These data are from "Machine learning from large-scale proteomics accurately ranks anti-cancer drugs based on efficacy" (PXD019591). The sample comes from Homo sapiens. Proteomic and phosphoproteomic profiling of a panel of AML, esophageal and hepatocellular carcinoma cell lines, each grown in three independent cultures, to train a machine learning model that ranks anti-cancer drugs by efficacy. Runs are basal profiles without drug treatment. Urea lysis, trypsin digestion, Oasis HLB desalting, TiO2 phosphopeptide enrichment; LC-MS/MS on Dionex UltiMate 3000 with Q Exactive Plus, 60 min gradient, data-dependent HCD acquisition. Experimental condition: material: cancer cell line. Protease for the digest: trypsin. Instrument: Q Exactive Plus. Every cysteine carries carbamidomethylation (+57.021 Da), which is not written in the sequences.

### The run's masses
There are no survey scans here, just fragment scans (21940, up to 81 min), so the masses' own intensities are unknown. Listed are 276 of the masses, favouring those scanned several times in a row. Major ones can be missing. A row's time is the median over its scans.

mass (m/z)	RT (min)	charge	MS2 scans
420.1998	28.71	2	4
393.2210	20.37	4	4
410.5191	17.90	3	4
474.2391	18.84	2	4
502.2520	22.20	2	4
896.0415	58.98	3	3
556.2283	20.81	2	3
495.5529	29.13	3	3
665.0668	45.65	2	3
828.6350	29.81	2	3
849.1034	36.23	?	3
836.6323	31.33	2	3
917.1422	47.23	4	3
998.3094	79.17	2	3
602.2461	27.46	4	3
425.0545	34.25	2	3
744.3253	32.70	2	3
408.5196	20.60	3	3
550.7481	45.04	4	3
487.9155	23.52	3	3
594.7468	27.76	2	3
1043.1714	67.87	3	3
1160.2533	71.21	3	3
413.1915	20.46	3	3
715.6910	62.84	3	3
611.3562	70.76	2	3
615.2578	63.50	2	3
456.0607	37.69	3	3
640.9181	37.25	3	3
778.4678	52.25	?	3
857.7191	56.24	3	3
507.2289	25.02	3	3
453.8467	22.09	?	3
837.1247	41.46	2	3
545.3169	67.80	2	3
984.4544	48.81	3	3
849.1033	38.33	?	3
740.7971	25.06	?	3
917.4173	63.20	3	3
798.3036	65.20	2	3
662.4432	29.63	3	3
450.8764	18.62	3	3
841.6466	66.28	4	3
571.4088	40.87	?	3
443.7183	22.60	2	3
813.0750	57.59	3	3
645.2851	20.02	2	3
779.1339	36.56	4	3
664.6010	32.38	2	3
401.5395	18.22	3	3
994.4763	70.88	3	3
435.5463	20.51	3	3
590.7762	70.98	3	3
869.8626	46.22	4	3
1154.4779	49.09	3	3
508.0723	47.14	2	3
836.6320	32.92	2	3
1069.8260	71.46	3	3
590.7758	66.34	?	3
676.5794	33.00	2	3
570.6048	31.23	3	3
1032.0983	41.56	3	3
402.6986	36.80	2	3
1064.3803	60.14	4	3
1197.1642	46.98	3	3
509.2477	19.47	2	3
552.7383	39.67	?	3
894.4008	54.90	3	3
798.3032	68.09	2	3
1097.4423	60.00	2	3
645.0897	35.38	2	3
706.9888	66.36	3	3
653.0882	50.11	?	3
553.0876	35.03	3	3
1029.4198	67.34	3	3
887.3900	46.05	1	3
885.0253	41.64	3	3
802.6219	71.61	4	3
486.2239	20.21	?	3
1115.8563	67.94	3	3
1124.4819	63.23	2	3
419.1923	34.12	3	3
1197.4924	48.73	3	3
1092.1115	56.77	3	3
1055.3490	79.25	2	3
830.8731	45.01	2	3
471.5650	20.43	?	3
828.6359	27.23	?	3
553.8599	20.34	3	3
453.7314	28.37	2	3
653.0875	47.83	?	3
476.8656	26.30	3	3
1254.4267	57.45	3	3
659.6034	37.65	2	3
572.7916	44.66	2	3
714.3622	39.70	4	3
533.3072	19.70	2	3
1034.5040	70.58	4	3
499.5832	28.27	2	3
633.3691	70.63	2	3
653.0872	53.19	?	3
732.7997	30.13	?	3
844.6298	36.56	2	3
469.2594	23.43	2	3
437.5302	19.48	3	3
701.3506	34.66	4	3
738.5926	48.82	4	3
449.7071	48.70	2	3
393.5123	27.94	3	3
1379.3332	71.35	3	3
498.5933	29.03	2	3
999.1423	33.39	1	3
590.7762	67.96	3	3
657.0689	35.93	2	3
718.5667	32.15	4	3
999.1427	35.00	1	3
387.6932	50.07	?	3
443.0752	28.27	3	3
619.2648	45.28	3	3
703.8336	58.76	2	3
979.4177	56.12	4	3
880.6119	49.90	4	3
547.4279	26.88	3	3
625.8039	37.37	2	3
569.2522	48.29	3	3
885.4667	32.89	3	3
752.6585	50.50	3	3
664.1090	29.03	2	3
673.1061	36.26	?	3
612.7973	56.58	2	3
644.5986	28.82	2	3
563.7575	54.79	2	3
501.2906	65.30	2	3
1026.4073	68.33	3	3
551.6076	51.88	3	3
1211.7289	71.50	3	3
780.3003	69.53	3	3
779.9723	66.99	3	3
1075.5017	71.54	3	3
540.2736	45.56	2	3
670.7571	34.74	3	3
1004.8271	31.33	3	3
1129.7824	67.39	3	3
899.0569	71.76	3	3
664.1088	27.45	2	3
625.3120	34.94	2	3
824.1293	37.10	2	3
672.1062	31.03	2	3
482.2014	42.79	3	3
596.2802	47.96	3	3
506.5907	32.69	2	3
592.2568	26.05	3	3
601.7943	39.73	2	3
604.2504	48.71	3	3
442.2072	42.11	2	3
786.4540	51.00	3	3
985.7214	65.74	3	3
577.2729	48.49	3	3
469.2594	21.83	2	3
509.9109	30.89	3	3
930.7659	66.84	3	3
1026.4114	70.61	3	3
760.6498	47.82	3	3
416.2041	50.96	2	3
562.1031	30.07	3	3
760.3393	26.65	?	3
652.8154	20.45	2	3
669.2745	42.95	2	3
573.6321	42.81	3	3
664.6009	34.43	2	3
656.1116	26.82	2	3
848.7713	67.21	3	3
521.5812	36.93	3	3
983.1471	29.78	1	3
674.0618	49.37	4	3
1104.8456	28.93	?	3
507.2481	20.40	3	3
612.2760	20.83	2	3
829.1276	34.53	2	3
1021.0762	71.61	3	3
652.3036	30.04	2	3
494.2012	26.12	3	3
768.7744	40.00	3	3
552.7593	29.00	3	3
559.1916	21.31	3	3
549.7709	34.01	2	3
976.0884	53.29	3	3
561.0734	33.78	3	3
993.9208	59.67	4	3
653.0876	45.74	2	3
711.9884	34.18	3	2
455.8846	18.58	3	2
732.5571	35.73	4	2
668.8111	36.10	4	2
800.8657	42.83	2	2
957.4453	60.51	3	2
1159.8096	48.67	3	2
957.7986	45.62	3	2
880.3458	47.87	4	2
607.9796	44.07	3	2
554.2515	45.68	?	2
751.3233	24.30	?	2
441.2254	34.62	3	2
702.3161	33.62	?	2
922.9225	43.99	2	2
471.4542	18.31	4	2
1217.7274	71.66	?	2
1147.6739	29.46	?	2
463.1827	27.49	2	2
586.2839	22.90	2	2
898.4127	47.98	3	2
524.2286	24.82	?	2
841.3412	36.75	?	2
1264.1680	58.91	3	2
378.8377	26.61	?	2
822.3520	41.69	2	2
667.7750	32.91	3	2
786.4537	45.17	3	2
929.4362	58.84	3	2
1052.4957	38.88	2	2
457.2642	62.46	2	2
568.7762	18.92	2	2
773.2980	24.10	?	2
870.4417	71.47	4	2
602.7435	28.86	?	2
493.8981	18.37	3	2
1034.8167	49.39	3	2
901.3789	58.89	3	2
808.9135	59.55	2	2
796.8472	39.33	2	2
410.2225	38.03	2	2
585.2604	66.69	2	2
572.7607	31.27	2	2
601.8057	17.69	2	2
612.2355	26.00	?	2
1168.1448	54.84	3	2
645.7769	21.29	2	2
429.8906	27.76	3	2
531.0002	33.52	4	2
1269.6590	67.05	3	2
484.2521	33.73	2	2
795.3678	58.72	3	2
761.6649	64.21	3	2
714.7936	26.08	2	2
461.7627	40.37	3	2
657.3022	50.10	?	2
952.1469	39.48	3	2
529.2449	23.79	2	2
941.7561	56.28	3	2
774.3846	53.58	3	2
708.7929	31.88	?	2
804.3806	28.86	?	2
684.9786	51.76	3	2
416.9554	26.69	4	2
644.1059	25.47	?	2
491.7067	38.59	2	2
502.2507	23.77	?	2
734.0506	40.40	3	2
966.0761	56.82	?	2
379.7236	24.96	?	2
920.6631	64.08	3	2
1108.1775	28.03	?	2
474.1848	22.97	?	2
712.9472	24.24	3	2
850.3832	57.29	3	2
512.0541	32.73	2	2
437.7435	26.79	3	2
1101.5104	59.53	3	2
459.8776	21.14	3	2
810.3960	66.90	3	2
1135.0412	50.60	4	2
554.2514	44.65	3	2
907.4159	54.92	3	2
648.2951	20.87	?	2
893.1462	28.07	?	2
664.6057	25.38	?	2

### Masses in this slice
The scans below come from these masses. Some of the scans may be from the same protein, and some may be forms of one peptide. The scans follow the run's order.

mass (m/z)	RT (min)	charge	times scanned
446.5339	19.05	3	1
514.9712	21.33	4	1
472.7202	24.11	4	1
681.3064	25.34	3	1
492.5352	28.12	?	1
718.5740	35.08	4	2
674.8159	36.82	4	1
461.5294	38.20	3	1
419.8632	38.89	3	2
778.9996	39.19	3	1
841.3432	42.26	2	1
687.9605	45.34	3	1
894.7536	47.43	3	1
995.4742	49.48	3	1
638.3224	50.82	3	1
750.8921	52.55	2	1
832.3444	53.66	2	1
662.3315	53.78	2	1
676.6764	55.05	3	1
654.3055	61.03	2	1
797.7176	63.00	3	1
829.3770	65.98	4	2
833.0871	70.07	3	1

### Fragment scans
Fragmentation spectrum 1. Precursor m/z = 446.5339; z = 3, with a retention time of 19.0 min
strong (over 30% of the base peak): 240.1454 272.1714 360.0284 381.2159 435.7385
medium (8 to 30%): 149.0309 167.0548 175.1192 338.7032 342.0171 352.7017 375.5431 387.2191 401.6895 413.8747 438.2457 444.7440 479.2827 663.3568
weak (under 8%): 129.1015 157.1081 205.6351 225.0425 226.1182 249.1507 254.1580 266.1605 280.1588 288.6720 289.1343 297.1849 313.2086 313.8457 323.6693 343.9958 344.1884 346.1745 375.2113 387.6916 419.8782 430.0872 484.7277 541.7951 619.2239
Peptide call: RRPS(ph)PQPS(ph)PR (0.99)
Source protein: Serine/arginine repetitive matrix protein 2 (SRRM2, Q9UQ35)
Ion assignments: b2++ 157.1081; y1 175.1192; b3++ 205.6351; b4-H3PO4++ 240.1454; y2 272.1714; b5-H3PO4++ 288.6720; b4++ 289.1343; b2 313.2086; b6-H3PO4++ 352.7017; b6++ 401.6895; precursor-H3PO4+++ 413.8747; y4-H3PO4 438.2457; b4-H3PO4 479.2827; b8-H3PO4++ 484.7277; y6-H3PO4 663.3568

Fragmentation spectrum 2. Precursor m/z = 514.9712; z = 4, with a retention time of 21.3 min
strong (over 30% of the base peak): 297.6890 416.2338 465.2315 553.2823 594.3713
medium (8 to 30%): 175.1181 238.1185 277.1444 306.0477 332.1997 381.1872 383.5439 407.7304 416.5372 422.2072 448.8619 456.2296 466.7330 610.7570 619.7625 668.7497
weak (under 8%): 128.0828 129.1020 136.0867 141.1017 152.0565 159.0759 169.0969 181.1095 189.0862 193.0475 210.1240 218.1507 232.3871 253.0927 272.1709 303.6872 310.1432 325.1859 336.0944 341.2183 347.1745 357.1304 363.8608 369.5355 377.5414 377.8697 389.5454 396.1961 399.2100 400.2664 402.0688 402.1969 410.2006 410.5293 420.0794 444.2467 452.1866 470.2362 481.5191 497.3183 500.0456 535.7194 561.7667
Peptide call: HASSS(ph)PES(ph)PKPAPAPGSHR (0.60); else HAS(ph)SSPES(ph)PKPAPAPGSHR (0.15); else HASS(ph)SPES(ph)PKPAPAPGSHR (0.10)
Source protein: Serine/arginine repetitive matrix protein 2 (SRRM2, Q9UQ35)
Ion assignments, assuming the first: y1 175.1181; a2 181.1095; y5++ 277.1444; y3 399.2100; internal PAPGS 410.2006; b5-H3PO4 452.1866; y4 456.2296; b10-H3PO4++ 535.7194; y5 553.2823; b12-H3PO4++ 619.7625; b12++ 668.7497

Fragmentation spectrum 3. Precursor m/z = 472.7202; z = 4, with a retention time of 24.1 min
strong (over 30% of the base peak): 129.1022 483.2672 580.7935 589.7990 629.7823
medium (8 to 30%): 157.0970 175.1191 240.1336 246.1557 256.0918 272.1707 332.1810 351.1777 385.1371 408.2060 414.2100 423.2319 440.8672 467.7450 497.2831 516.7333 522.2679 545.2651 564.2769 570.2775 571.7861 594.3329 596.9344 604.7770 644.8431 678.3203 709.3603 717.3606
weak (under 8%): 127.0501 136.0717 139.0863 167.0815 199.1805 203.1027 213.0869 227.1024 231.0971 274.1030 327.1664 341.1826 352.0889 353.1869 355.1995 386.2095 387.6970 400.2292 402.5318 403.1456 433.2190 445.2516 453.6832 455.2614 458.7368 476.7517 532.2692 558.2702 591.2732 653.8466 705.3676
Peptide call: VGDTEKPEPERS(ph)PPNR (0.99)
Source protein: Splicing factor C9orf78 (C9orf78, Q9NZ63)
Ion assignments: a2 129.1022; b2-H2O 139.0863; b2 157.0970; y1 175.1191; internal TE-CO 203.1027; internal TE-H2O 213.0869; internal PE 227.1024; internal TE 231.0971; internal GDT-H2O 256.0918; internal GDT 274.1030; internal EKP 355.1995; internal GDTE 403.1456; y8-H3PO4++ 467.7450; y4 483.2672; y8++ 516.7333; y9-H3PO4++ 532.2692; y10-H3PO4++ 580.7935; y15+++ 596.9344; y10++ 629.7823; y11-H3PO4++ 644.8431

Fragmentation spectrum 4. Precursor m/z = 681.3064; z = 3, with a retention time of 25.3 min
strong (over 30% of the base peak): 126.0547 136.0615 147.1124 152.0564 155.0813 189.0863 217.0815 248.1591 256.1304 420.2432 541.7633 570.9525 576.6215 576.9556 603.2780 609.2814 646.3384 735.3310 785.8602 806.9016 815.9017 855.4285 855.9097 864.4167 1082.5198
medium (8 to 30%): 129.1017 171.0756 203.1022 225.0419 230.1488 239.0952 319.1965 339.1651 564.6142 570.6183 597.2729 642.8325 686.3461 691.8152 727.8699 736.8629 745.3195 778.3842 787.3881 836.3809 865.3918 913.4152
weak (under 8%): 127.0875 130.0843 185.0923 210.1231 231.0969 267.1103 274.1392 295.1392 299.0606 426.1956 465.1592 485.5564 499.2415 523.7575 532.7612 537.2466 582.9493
Peptide call: SEPGTTSTQRPSS(ph)PETATK (0.75); else SEPGTTSTQRPS(ph)SPETATK (0.15); else SEPGTTST(ph)QRPSSPETATK (0.05)
Source protein: Serine/arginine repetitive matrix protein 2 (SRRM2, Q9UQ35)
Ion assignments, assuming the first: internal PG-CO 127.0875; y1-H2O 129.1017; y1-NH3 130.0843; y1 147.1124; internal PG 155.0813; internal PS 185.0923; a2 189.0863; internal TT 203.1022; b2 217.0815; y2-H2O 230.1488; internal ET 231.0969; y2 248.1591; internal PGT 256.1304; internal TAT 274.1392; y3 319.1965; y4 420.2432; y17+++ 609.2814; y12-H3PO4++ 642.8325; y6 646.3384; y13-H3PO4++ 686.3461; y12++ 691.8152; y13++ 735.3310; y14-H3PO4++ 736.8629; y14++ 785.8602; y15-H3PO4++ 787.3881; y16-H3PO4++ 815.9017; y15++ 836.3809; y17++ 913.4152

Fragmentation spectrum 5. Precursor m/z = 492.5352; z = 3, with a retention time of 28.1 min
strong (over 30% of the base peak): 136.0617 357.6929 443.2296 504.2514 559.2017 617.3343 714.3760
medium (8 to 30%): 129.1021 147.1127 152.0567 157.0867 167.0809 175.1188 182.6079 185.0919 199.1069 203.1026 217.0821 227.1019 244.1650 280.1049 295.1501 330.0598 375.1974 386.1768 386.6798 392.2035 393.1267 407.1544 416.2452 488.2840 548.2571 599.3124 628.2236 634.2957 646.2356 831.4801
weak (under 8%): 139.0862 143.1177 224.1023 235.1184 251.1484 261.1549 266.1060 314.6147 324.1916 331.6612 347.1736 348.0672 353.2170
Peptide call: SRS(ph)PSS(ph)PELNNK (0.40); else S(ph)RS(ph)PSSPELNNK (0.35); else S(ph)RSPSS(ph)PELNNK (0.15); else SRSPS(ph)S(ph)PELNNK (0.05)
Source protein: Serine/arginine repetitive matrix protein 2 (SRRM2, Q9UQ35)
Ion assignments, assuming the first: y1-H2O 129.1021; y1 147.1127; b3-H3PO4++ 157.0867; y2 261.1549; y6++ 357.6929; y3 375.1974; y7-H3PO4++ 392.2035; b3-H2O 393.1267; y4 488.2840; y5-H2O 599.3124; y5 617.3343; y6 714.3760

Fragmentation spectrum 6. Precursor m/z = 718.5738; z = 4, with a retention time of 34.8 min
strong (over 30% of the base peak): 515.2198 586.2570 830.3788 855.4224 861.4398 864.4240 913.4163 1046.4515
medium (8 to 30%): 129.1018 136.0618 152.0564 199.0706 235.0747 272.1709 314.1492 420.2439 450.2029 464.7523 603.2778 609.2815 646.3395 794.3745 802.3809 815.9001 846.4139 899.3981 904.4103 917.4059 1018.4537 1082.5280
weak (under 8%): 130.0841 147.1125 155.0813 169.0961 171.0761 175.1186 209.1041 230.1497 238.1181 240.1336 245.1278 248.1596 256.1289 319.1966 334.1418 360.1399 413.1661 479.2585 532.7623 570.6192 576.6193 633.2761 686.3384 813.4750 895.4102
Peptide call: RGEGDAPFSEPGTTSTQRPSS(ph)PETATK (0.65); else RGEGDAPFSEPGTTSTQRPS(ph)SPETATK (0.10); else RGEGDAPFSEPGTTS(ph)TQRPSSPETATK (0.10)
Source protein: Serine/arginine repetitive matrix protein 2 (SRRM2, Q9UQ35)
Ion assignments, assuming the first: y1-H2O 129.1018; y1-NH3 130.0841; y1 147.1125; internal PG 155.0813; internal AP 169.0961; y2-H2O 230.1497; internal PGT-H2O 238.1181; internal PF 245.1278; y2 248.1596; internal PGT 256.1289; y3 319.1966; y4 420.2439; b9-H2O++ 450.2029; b5 515.2198; b6 586.2570; y17+++ 609.2815; y6 646.3395; y13-H3PO4++ 686.3384; a8 802.3809; y16-H3PO4++ 815.9001; b8 830.3788; y17-H3PO4++ 864.4240; b9-H2O 899.3981; y17-H2O++ 904.4103; y17++ 913.4163; b9 917.4059; a10 1018.4537; b10 1046.4515

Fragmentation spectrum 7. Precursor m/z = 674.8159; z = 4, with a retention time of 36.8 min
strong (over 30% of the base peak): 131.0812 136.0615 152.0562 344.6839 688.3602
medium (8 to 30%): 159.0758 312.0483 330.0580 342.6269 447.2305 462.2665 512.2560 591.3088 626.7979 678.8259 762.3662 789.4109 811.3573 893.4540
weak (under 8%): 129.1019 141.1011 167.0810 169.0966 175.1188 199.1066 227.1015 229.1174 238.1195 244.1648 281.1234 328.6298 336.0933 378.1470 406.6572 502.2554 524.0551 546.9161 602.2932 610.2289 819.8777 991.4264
Peptide call: SAPAS(ph)PNHAGVLSAHSSGAQTPESLSR (0.60); else SAPASPNHAGVLS(ph)AHSSGAQTPESLSR (0.20); else S(ph)APASPNHAGVLSAHSSGAQTPESLSR (0.05)
Source protein: Forkhead box protein K2 (FOXK2, Q01167)
Ion assignments, assuming the first: a2 131.0812; b2 159.0758; y1 175.1188; b3-H2O 238.1195; internal PAS(ph) 336.0933; y6++ 344.6839; y4 462.2665; y5 591.3088; y13++ 678.8259; y6 688.3602; y7 789.4109

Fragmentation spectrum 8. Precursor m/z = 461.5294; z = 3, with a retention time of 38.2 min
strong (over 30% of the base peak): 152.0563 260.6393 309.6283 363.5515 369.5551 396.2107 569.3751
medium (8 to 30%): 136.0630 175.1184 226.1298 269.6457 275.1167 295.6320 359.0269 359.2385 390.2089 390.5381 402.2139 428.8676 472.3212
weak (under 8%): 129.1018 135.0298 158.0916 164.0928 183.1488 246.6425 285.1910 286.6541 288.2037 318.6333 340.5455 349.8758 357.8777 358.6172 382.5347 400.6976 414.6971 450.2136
Peptide call: S(ph)RS(ph)RS(ph)PLAIR (0.98)
Source protein: Serine/arginine repetitive matrix protein 2 (SRRM2, Q9UQ35)
Ion assignments: y1-NH3 158.0916; y1 175.1184; b2-H3PO4 226.1298; b4-H3PO4++ 275.1167; y5++ 285.1910; y2 288.2037; b5-H3PO4++ 358.6172; y3 359.2385; precursor-H3PO4+++ 428.8676; y4 472.3212; y5 569.3751

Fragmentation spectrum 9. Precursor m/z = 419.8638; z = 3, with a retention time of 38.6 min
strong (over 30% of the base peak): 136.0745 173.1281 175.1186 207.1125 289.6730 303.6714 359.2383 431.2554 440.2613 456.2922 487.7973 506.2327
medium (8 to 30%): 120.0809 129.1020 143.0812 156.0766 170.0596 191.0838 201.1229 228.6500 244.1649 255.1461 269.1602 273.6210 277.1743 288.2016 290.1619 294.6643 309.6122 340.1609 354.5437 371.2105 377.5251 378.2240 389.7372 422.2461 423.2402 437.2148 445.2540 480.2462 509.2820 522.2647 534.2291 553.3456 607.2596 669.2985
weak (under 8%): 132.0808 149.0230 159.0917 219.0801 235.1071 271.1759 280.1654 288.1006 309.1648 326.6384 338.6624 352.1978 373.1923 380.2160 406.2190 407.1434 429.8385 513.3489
Peptide call: SLT(ph)RS(ph)PPAIR (0.95)
Source protein: Serine/arginine repetitive matrix protein 2 (SRRM2, Q9UQ35)
Ion assignments: a2 173.1281; y1 175.1186; b2 201.1229; y4++ 228.6500; y2-NH3 271.1759; y5++ 277.1743; y2 288.2016; y3 359.2383; y7-H3PO4++ 389.7372; b4-H3PO4 440.2613; y4 456.2922; y8-H3PO4++ 480.2462; y5 553.3456; b5-H3PO4 607.2596

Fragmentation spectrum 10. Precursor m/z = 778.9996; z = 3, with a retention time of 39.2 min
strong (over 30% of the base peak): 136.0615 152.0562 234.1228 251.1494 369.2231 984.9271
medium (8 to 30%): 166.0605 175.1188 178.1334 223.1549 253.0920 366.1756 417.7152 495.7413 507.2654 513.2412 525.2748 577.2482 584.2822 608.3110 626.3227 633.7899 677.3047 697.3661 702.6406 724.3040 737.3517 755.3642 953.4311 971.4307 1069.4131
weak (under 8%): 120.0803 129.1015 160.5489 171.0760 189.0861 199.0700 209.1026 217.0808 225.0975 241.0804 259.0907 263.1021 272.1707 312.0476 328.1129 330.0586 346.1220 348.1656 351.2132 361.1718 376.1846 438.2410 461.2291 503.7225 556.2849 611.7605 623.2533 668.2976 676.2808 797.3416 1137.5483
Peptide call: LHDFLAHSSEESEETSS(ph)PPR (0.98)
Source protein: Transcriptional regulator ATRX (ATRX, P46100)
Ion assignments: immonium F 120.0803; internal TS-H2O 171.0760; y1 175.1188; internal TS 189.0861; internal SE-H2O 199.0700; internal AH 209.1026; internal SE 217.0808; a2 223.1549; internal HS 225.0975; internal EE-H2O 241.0804; b2 251.1494; internal HD 253.0920; internal EE 259.0907; internal DF 263.1021; y2 272.1707; internal SEE-H2O 328.1129; internal SEE 346.1220; b3-H2O 348.1656; y3-H2O 351.2132; b3 366.1756; y3 369.2231; internal DFL 376.1846; b7++ 417.7152; y4-H3PO4 438.2410; b8++ 461.2291; b9-H2O++ 495.7413; b4 513.2412; y5-H3PO4 525.2748; b5-H2O 608.3110; y5 623.2533; b5 626.3227; b11++ 633.7899; b12-H2O++ 668.2976; b12++ 677.3047; b6 697.3661; y6 724.3040; y7-H3PO4 755.3642; b14-H2O++ 797.3416; y9-H3PO4 971.4307; y9 1069.4131

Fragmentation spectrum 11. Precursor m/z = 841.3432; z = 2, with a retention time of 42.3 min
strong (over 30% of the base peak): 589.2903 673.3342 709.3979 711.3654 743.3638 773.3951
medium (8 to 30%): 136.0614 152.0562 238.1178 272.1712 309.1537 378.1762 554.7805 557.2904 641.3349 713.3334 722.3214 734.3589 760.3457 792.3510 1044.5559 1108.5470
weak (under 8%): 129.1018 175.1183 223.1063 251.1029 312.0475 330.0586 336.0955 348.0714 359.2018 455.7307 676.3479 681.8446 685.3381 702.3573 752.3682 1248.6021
Peptide call: S(ph)APAS(ph)PTHPGLM(ox)SPR (0.99)
Source protein: Forkhead box protein K1 (FOXK1, P85037)
Ion assignments: y1 175.1183; b3-H3PO4 238.1178; y2 272.1712; b4-H3PO4 309.1537; b3 336.0955; y3 359.2018; y8++ 455.7307; y10++ 554.7805; y11-H3PO4++ 589.2903; y13-H3PO4++ 673.3342; y6 676.3479; y7-CH4SO 709.3979; y13++ 722.3214; y7 773.3951; precursor-H3PO4++ 792.3510; y10-CH4SO 1044.5559; y10 1108.5470; y12-H3PO4 1248.6021

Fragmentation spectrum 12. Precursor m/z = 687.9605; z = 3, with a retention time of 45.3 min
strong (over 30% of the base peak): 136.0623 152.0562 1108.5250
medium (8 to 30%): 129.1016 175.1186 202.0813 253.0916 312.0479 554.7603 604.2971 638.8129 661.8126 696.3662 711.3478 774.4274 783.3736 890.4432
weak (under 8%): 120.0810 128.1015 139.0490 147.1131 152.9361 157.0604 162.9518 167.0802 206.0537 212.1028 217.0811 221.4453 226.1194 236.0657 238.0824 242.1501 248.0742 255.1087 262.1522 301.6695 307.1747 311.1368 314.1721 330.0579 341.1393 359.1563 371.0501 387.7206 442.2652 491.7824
Peptide call: NSS(ph)QGSVDVSMGHSSFISR (0.85); else NS(ph)SQGSVDVSMGHSSFISR (0.05)
Source protein: Forkhead box protein K2 (FOXK2, Q01167)
Ion assignments, assuming the first: immonium F 120.0810; y1 175.1186; b2 202.0813; y2 262.1522; internal VDV 314.1721; internal GSVD 359.1563; y10++ 554.7603; y11++ 604.2971; y12++ 661.8126; y6 696.3662; y13++ 711.3478; y15++ 783.3736; y8 890.4432; y10 1108.5250

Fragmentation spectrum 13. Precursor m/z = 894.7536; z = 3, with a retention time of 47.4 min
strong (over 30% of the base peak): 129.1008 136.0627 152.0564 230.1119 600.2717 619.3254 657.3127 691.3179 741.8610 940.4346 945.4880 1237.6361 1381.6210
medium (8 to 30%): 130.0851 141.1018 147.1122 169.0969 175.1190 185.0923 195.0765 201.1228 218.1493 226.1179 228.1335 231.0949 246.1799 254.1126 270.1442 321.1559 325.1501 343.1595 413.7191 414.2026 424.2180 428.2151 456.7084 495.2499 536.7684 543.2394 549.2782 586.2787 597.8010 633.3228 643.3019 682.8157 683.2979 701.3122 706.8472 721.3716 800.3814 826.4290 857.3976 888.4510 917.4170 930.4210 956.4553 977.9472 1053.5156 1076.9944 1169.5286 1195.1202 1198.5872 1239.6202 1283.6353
Peptide call: TQPSSGVDSAVGTLPAT(ph)SPQSTSVQAK selected as M+1 (0.80)
Source protein: Treacle protein (TCOF1, Q13428), if the peptide is right
Ion assignments: y1-H2O 129.1008; y1-NH3 130.0851; y1 147.1122; y2-NH3 201.1228; y2 218.1493; internal AVG 228.1335; b2 230.1119; b4 414.2026; internal PSSGV 428.2151; internal PSSGVD 543.2394; b7 657.3127; y13-NH3++ 682.8157; y13++ 691.3179; b10 930.4210; y9 945.4880; y21-H2O++ 1053.5156; b13-H2O 1169.5286; b14-NH3 1283.6353; y13 1381.6210

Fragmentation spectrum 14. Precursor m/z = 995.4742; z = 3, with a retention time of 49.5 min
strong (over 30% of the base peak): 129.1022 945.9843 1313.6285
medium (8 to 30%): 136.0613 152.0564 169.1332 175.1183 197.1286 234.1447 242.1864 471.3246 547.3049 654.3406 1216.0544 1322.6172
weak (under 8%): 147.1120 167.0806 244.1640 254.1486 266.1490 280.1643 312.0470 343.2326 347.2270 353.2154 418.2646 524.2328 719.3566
Peptide call: IKPVTENLVLSSHTGFCQSS(ph)GDEALSK (0.30); else IKPVTENLVLSSHTGFCQS(ph)SGDEALSK (0.25); else IKPVTENLVLSS(ph)HTGFCQSSGDEALSK (0.10); else IKPVTENLVLS(ph)SHTGFCQSSGDEALSK (0.10)
Source protein: Transcriptional regulator ATRX (ATRX, P46100), if the peptide is right
Ion assignments, assuming the first: y1-H2O 129.1022; y1 147.1120; y2 234.1447; b2 242.1864; y3 347.2270; y4 418.2646; y5 547.3049; y7 719.3566

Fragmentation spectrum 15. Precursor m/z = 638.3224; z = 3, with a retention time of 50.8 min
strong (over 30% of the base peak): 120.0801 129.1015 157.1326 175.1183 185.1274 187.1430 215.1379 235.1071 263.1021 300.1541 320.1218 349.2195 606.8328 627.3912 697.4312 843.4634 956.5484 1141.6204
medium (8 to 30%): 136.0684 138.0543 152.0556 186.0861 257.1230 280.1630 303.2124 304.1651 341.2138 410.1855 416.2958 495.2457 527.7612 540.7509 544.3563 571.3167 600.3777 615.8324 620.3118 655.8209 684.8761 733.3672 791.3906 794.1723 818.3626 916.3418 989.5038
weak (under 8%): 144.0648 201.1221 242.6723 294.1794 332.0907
Peptide call: LADFGVAGQLTDT(ph)QIKR (0.95)
Source protein: Serine/threonine-protein kinase 26 (STK26, Q9P289) (or a close relative)
Ion assignments: immonium F 120.0801; a2 157.1326; y1 175.1183; b2 185.1274; internal GQ 186.0861; internal LT-CO 187.1430; internal LT 215.1379; internal DF-CO 235.1071; internal AGQ 257.1230; internal DF 263.1021; b3 300.1541; y2 303.2124; internal FGV 304.1651; internal DFG 320.1218; y3 416.2958; y8++ 527.7612; y4 544.3563; y10-H3PO4++ 571.3167; y11-H3PO4++ 606.8328; y5-H3PO4 627.3912; y11++ 655.8209; y13-H3PO4++ 684.8761; y7-H3PO4 843.4634; y8-H3PO4 956.5484; y10-H3PO4 1141.6204

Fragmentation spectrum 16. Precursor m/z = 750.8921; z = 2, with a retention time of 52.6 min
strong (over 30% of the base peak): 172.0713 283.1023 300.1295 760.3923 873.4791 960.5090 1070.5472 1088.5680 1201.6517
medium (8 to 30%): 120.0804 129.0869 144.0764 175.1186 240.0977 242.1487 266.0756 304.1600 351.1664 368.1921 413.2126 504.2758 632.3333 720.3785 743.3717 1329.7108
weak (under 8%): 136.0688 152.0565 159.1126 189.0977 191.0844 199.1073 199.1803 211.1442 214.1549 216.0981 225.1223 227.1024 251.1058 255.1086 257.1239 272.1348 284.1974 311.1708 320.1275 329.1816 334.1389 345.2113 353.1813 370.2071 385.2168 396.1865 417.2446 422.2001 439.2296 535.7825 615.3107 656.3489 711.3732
Peptide call: (carb)-QQIQSIQQSIER (0.90)
Source protein: NHP2-like protein 1 (SNU13, P55769)
Ion assignments: a1 144.0764; b1 172.0713; y1 175.1186; internal QI-CO 214.1549; internal QS 216.0981; internal QI 242.1487; internal QQ 257.1239; a2 272.1348; b2-NH3 283.1023; b2 300.1295; y2 304.1600; internal IQS-H2O 311.1708; internal IQS 329.1816; internal QIQ 370.2071; a3 385.2168; b3-NH3 396.1865; b3 413.2126; y3 417.2446; y4 504.2758; y9-H2O++ 535.7825; y5-NH3 615.3107; y5 632.3333; y11-H2O++ 656.3489; y6-NH3 743.3717; y6 760.3923; y7 873.4791; y8 960.5090; y9-H2O 1070.5472; y9 1088.5680; y10 1201.6517; y11 1329.7108

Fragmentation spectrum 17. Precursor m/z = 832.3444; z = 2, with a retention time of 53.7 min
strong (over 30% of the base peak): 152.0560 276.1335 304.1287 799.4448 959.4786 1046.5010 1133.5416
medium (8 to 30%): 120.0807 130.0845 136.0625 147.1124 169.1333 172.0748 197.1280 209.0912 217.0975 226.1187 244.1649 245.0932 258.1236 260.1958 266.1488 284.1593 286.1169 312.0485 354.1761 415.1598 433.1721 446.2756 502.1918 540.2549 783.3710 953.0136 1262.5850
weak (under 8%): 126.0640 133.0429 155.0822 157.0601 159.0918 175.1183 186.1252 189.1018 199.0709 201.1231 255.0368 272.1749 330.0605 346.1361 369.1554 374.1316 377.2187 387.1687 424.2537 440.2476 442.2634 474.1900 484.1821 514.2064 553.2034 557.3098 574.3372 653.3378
Peptide call: SS(ph)FESSCPQQWIK (0.65); else S(ph)SFESSCPQQWIK (0.35)
Source protein: Cytochrome c oxidase assembly factor 6 homolog (COA6, Q5JTJ3)
Ion assignments, assuming the first: immonium F 120.0807; y1-NH3 130.0845; immonium C(cam) 133.0429; y1 147.1124; b2-H3PO4 157.0601; immonium W 159.0918; internal PQ 226.1187; b2 255.0368; y2 260.1958; b3-H3PO4 304.1287; internal PQQ 354.1761; b4-H3PO4 433.1721; y3 446.2756; internal CPQQ 514.2064; internal PQQW 540.2549; y4-NH3 557.3098; y4 574.3372; internal PQQWI 653.3378; y6 799.4448; y7 959.4786; y8 1046.5010; y9 1133.5416; y10 1262.5850

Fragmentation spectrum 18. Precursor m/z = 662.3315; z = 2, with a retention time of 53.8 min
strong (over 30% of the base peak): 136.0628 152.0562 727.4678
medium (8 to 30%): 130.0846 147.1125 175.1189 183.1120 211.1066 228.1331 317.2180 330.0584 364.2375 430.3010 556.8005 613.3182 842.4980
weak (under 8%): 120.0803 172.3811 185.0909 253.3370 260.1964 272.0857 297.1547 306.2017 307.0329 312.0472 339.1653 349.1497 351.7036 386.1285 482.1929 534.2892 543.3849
Peptide call: LNS(ph)SDPSLIGLK (0.90); else LNSS(ph)DPSLIGLK (0.10)
Source protein: Probable ATP-dependent RNA helicase DDX20 (DDX20, Q9UHI6)
Ion assignments, assuming the first: y1-NH3 130.0846; y1 147.1125; internal PS 185.0909; b2-NH3 211.1066; b2 228.1331; y2 260.1964; b3-H3PO4 297.1547; y3 317.2180; y7++ 364.2375; y4 430.3010; y5 543.3849; y11-H3PO4++ 556.8005; y7 727.4678; y8 842.4980

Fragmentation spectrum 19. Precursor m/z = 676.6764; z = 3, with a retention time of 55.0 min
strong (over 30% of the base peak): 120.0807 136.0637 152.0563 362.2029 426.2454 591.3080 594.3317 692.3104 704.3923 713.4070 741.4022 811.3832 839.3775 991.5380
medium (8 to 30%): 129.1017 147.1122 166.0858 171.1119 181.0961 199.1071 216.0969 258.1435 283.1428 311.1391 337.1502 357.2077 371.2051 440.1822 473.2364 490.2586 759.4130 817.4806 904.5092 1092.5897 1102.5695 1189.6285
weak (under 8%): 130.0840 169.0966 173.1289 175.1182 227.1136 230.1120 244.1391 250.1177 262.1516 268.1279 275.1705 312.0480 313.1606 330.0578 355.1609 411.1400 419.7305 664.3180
Peptide call: SRS(ph)LPAFPTSSLLTQSQK (0.98)
Source protein: Lysosomal-trafficking regulator (LYST, Q99698)
Ion assignments: immonium F 120.0807; y1-H2O 129.1017; y1-NH3 130.0840; y1 147.1122; internal PA 169.0966; internal PT-CO 171.1119; internal PT-H2O 181.0961; internal PT 199.1071; internal QS 216.0969; b2-NH3 227.1136; internal TQ 230.1120; b2 244.1391; y2-NH3 258.1435; b5-H3PO4++ 262.1516; y2 275.1705; b5++ 311.1391; b3-H3PO4 313.1606; y3 362.2029; b7-H3PO4++ 371.2051; b3 411.1400; b8-H3PO4++ 419.7305; b4-H3PO4 426.2454; y4-NH3 473.2364; y4 490.2586; y5 591.3080; b6-H3PO4 594.3317; a6 664.3180; b6 692.3104; y6 704.3923; b7-H3PO4 741.4022; a7 811.3832; y7 817.4806; b7 839.3775; y8 904.5092; y9 991.5380; y10 1092.5897; y11 1189.6285

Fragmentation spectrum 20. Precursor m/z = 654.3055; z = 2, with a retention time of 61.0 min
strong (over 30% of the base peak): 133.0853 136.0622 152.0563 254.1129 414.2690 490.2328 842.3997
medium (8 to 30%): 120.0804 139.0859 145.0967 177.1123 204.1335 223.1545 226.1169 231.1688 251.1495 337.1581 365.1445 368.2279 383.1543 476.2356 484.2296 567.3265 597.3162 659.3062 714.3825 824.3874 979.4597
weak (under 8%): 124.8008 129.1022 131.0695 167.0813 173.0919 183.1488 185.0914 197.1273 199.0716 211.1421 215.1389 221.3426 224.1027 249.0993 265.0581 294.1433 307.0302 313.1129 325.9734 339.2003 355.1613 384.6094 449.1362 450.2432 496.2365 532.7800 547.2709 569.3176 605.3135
Peptide call: S(ph)PSELFAQHIV (0.90); else SPS(ph)ELFAQHIV (0.05)
Source protein: Thyroid hormone receptor-associated protein 3 (THRAP3, Q9Y2W1)
Ion assignments, assuming the first: immonium F 120.0804; b2-H3PO4 167.0813; y2 231.1688; b3-H3PO4 254.1129; b2 265.0581; internal AQH 337.1581; y3 368.2279; b4-H3PO4 383.1543; internal AQHI 450.2432; internal FAQH 484.2296; b9-H3PO4++ 490.2328; b5-H3PO4 496.2365; y5 567.3265; precursor-H3PO4++ 605.3135; y6 714.3825; b8-H3PO4 842.3997; b9-H3PO4 979.4597

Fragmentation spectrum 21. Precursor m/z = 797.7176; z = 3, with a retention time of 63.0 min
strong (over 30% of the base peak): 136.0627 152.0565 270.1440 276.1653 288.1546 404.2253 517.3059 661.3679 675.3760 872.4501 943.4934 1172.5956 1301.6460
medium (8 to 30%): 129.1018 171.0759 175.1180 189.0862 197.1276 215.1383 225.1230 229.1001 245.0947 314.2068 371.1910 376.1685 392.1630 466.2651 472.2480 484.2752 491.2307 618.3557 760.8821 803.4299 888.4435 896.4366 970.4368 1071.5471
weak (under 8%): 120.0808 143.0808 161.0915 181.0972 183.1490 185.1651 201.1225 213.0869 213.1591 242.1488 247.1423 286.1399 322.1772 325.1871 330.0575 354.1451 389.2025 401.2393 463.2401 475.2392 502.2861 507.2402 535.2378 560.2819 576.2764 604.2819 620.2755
Peptide call: STVLTPM(ox)FVETQAS(ph)QGTLQTR (0.90)
Source protein: DNA-dependent protein kinase catalytic subunit (PRKDC, P78527)
Ion assignments: immonium F 120.0808; a2 161.0915; b2-H2O 171.0759; y1 175.1180; internal VL-CO 185.1651; b2 189.0862; internal LT-H2O 197.1276; internal TV 201.1225; internal VL 213.1591; internal LT 215.1383; internal LQ 242.1488; internal PM(ox) 245.0947; internal FV 247.1423; b3-H2O 270.1440; y2 276.1653; b3 288.1546; internal TVL 314.2068; internal PM(ox)F 392.1630; b4 401.2393; y3 404.2253; y9-H3PO4++ 472.2480; b5-H2O 484.2752; internal PM(ox)FV 491.2307; b5 502.2861; y4 517.3059; y5 618.3557; internal PM(ox)FVE 620.2755; y6 675.3760; y7 803.4299; y8-H3PO4 872.4501; y16-H3PO4++ 896.4366; y9-H3PO4 943.4934; y8 970.4368; y10-H3PO4 1071.5471; y11-H3PO4 1172.5956; y12-H3PO4 1301.6460

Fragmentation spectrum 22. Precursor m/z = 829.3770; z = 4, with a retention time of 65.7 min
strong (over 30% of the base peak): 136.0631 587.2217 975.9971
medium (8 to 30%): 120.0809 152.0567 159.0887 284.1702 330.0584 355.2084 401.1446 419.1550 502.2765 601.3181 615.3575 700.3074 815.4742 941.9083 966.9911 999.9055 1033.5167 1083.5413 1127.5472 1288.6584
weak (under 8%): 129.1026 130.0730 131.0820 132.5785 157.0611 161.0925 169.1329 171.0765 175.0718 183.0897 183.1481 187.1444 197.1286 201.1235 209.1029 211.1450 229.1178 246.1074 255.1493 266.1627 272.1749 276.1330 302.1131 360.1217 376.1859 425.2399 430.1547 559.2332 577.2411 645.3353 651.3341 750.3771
Peptide call: SS(ph)FDWLTGSSTDPLVDHTSPSSDSLLFAHK (0.40); else S(ph)SFDWLTGSSTDPLVDHTSPSSDSLLFAHK (0.20); else SSFDWLTGS(ph)STDPLVDHTSPSSDSLLFAHK (0.15); else SSFDWLT(ph)GSSTDPLVDHTSPSSDSLLFAHK (0.15)
Source protein: DNA-dependent protein kinase catalytic subunit (PRKDC, P78527)
Ion assignments, assuming the first: immonium F 120.0809; y1-H2O 129.1026; b2-H3PO4 157.0611; internal SS 175.0718; internal PL-CO 183.1481; internal SL 201.1235; internal AH 209.1029; internal PL 211.1450; internal TGS 246.1074; y2-H2O 266.1627; y2 284.1702; internal DW 302.1131; y3 355.2084; b4-H3PO4 419.1550; internal DPLV 425.2399; y4 502.2765; y11++ 601.3181; y5 615.3575; y7 815.4742; y18-H2O++ 966.9911; y18++ 975.9971; y19++ 1033.5167; y21++ 1127.5472; y12 1288.6584

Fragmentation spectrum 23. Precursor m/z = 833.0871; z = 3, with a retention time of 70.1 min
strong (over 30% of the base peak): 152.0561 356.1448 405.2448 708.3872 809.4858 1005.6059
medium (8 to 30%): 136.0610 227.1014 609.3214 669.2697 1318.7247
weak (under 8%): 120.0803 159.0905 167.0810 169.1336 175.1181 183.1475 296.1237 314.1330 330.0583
Peptide call: TTS(ph)LELVPEEPSEPVPPLIVDR (0.25); else TT(ph)SLELVPEEPSEPVPPLIVDR (0.15); else T(ph)TSLELVPEEPSEPVPPLIVDR (0.10)
Source protein: ATPase family AAA domain-containing protein 2B (ATAD2B, Q9ULI0), if the peptide is right
Ion assignments, assuming the first: y1 175.1181; internal PE 227.1014; internal EPS-H2O 296.1237; internal EPS 314.1330; internal PEE 356.1448; y7++ 405.2448; internal PEEPSE 669.2697; y7 809.4858; y9 1005.6059; y12 1318.7247

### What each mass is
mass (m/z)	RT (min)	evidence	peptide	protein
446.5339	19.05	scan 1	RRPS(ph)PQPS(ph)PR	SRRM2
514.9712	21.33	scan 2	HASSS(ph)PES(ph)PKPAPAPGSHR (site uncertain)	SRRM2
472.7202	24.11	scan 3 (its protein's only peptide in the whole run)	VGDTEKPEPERS(ph)PPNR	C9orf78 (rests on one peptide)
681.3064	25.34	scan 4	SEPGTTSTQRPSS(ph)PETATK (site uncertain)	SRRM2
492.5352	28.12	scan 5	SRS(ph)PSS(ph)PELNNK (site uncertain)	SRRM2
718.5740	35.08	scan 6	RGEGDAPFSEPGTTSTQRPSS(ph)PETATK (site uncertain)	SRRM2
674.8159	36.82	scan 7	SAPAS(ph)PNHAGVLSAHSSGAQTPESLSR (site uncertain)	FOXK2
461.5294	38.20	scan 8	S(ph)RS(ph)RS(ph)PLAIR	SRRM2
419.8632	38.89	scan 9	SLT(ph)RS(ph)PPAIR	SRRM2
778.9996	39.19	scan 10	LHDFLAHSSEESEETSS(ph)PPR	ATRX
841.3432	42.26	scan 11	S(ph)APAS(ph)PTHPGLM(ox)SPR	FOXK1
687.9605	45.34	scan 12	NSS(ph)QGSVDVSMGHSSFISR (site uncertain)	FOXK2
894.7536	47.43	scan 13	TQPSSGVDSAVGTLPAT(ph)SPQSTSVQAK selected as M+1 (uncertain)	TCOF1, if the peptide is right
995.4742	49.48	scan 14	IKPVTENLVLSSHTGFCQSS(ph)GDEALSK (only a guess)	ATRX, if the peptide is right
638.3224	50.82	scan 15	LADFGVAGQLTDT(ph)QIKR	STK26 (or a close relative)
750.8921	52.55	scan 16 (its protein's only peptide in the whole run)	(carb)-QQIQSIQQSIER	SNU13 (rests on one peptide)
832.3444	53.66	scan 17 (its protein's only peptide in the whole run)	SS(ph)FESSCPQQWIK (site uncertain)	COA6 (rests on one peptide)
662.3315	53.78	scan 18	LNS(ph)SDPSLIGLK (site uncertain)	DDX20
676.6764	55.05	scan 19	SRS(ph)LPAFPTSSLLTQSQK	LYST
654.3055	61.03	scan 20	S(ph)PSELFAQHIV (site uncertain)	THRAP3
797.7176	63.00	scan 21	STVLTPM(ox)FVETQAS(ph)QGTLQTR	PRKDC
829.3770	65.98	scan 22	SS(ph)FDWLTGSSTDPLVDHTSPSSDSLLFAHK (site uncertain)	PRKDC
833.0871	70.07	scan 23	TTS(ph)LELVPEEPSEPVPPLIVDR (only a guess)	ATAD2B, if the peptide is right

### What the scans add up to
- Scans 1, 2, 4, 5, 6, 8 and 9: 7 peptides of Serine/arginine repetitive matrix protein 2 (SRRM2, Q9UQ35). These scans cover residues 303-329, 433-451, 1497-1508, 2042-2051, 2067-2076 and 2699-2708 of its 2752 residues.
- Scans 7 and 12: 2 peptides of Forkhead box protein K2 (FOXK2, Q01167). These scans cover residues 59-77 and 369-395 of its 660 residues.
- Scans 21 and 22: 2 peptides of DNA-dependent protein kinase catalytic subunit (PRKDC, P78527). These scans cover residues 2599-2619 and 2654-2683 of its 4128 residues.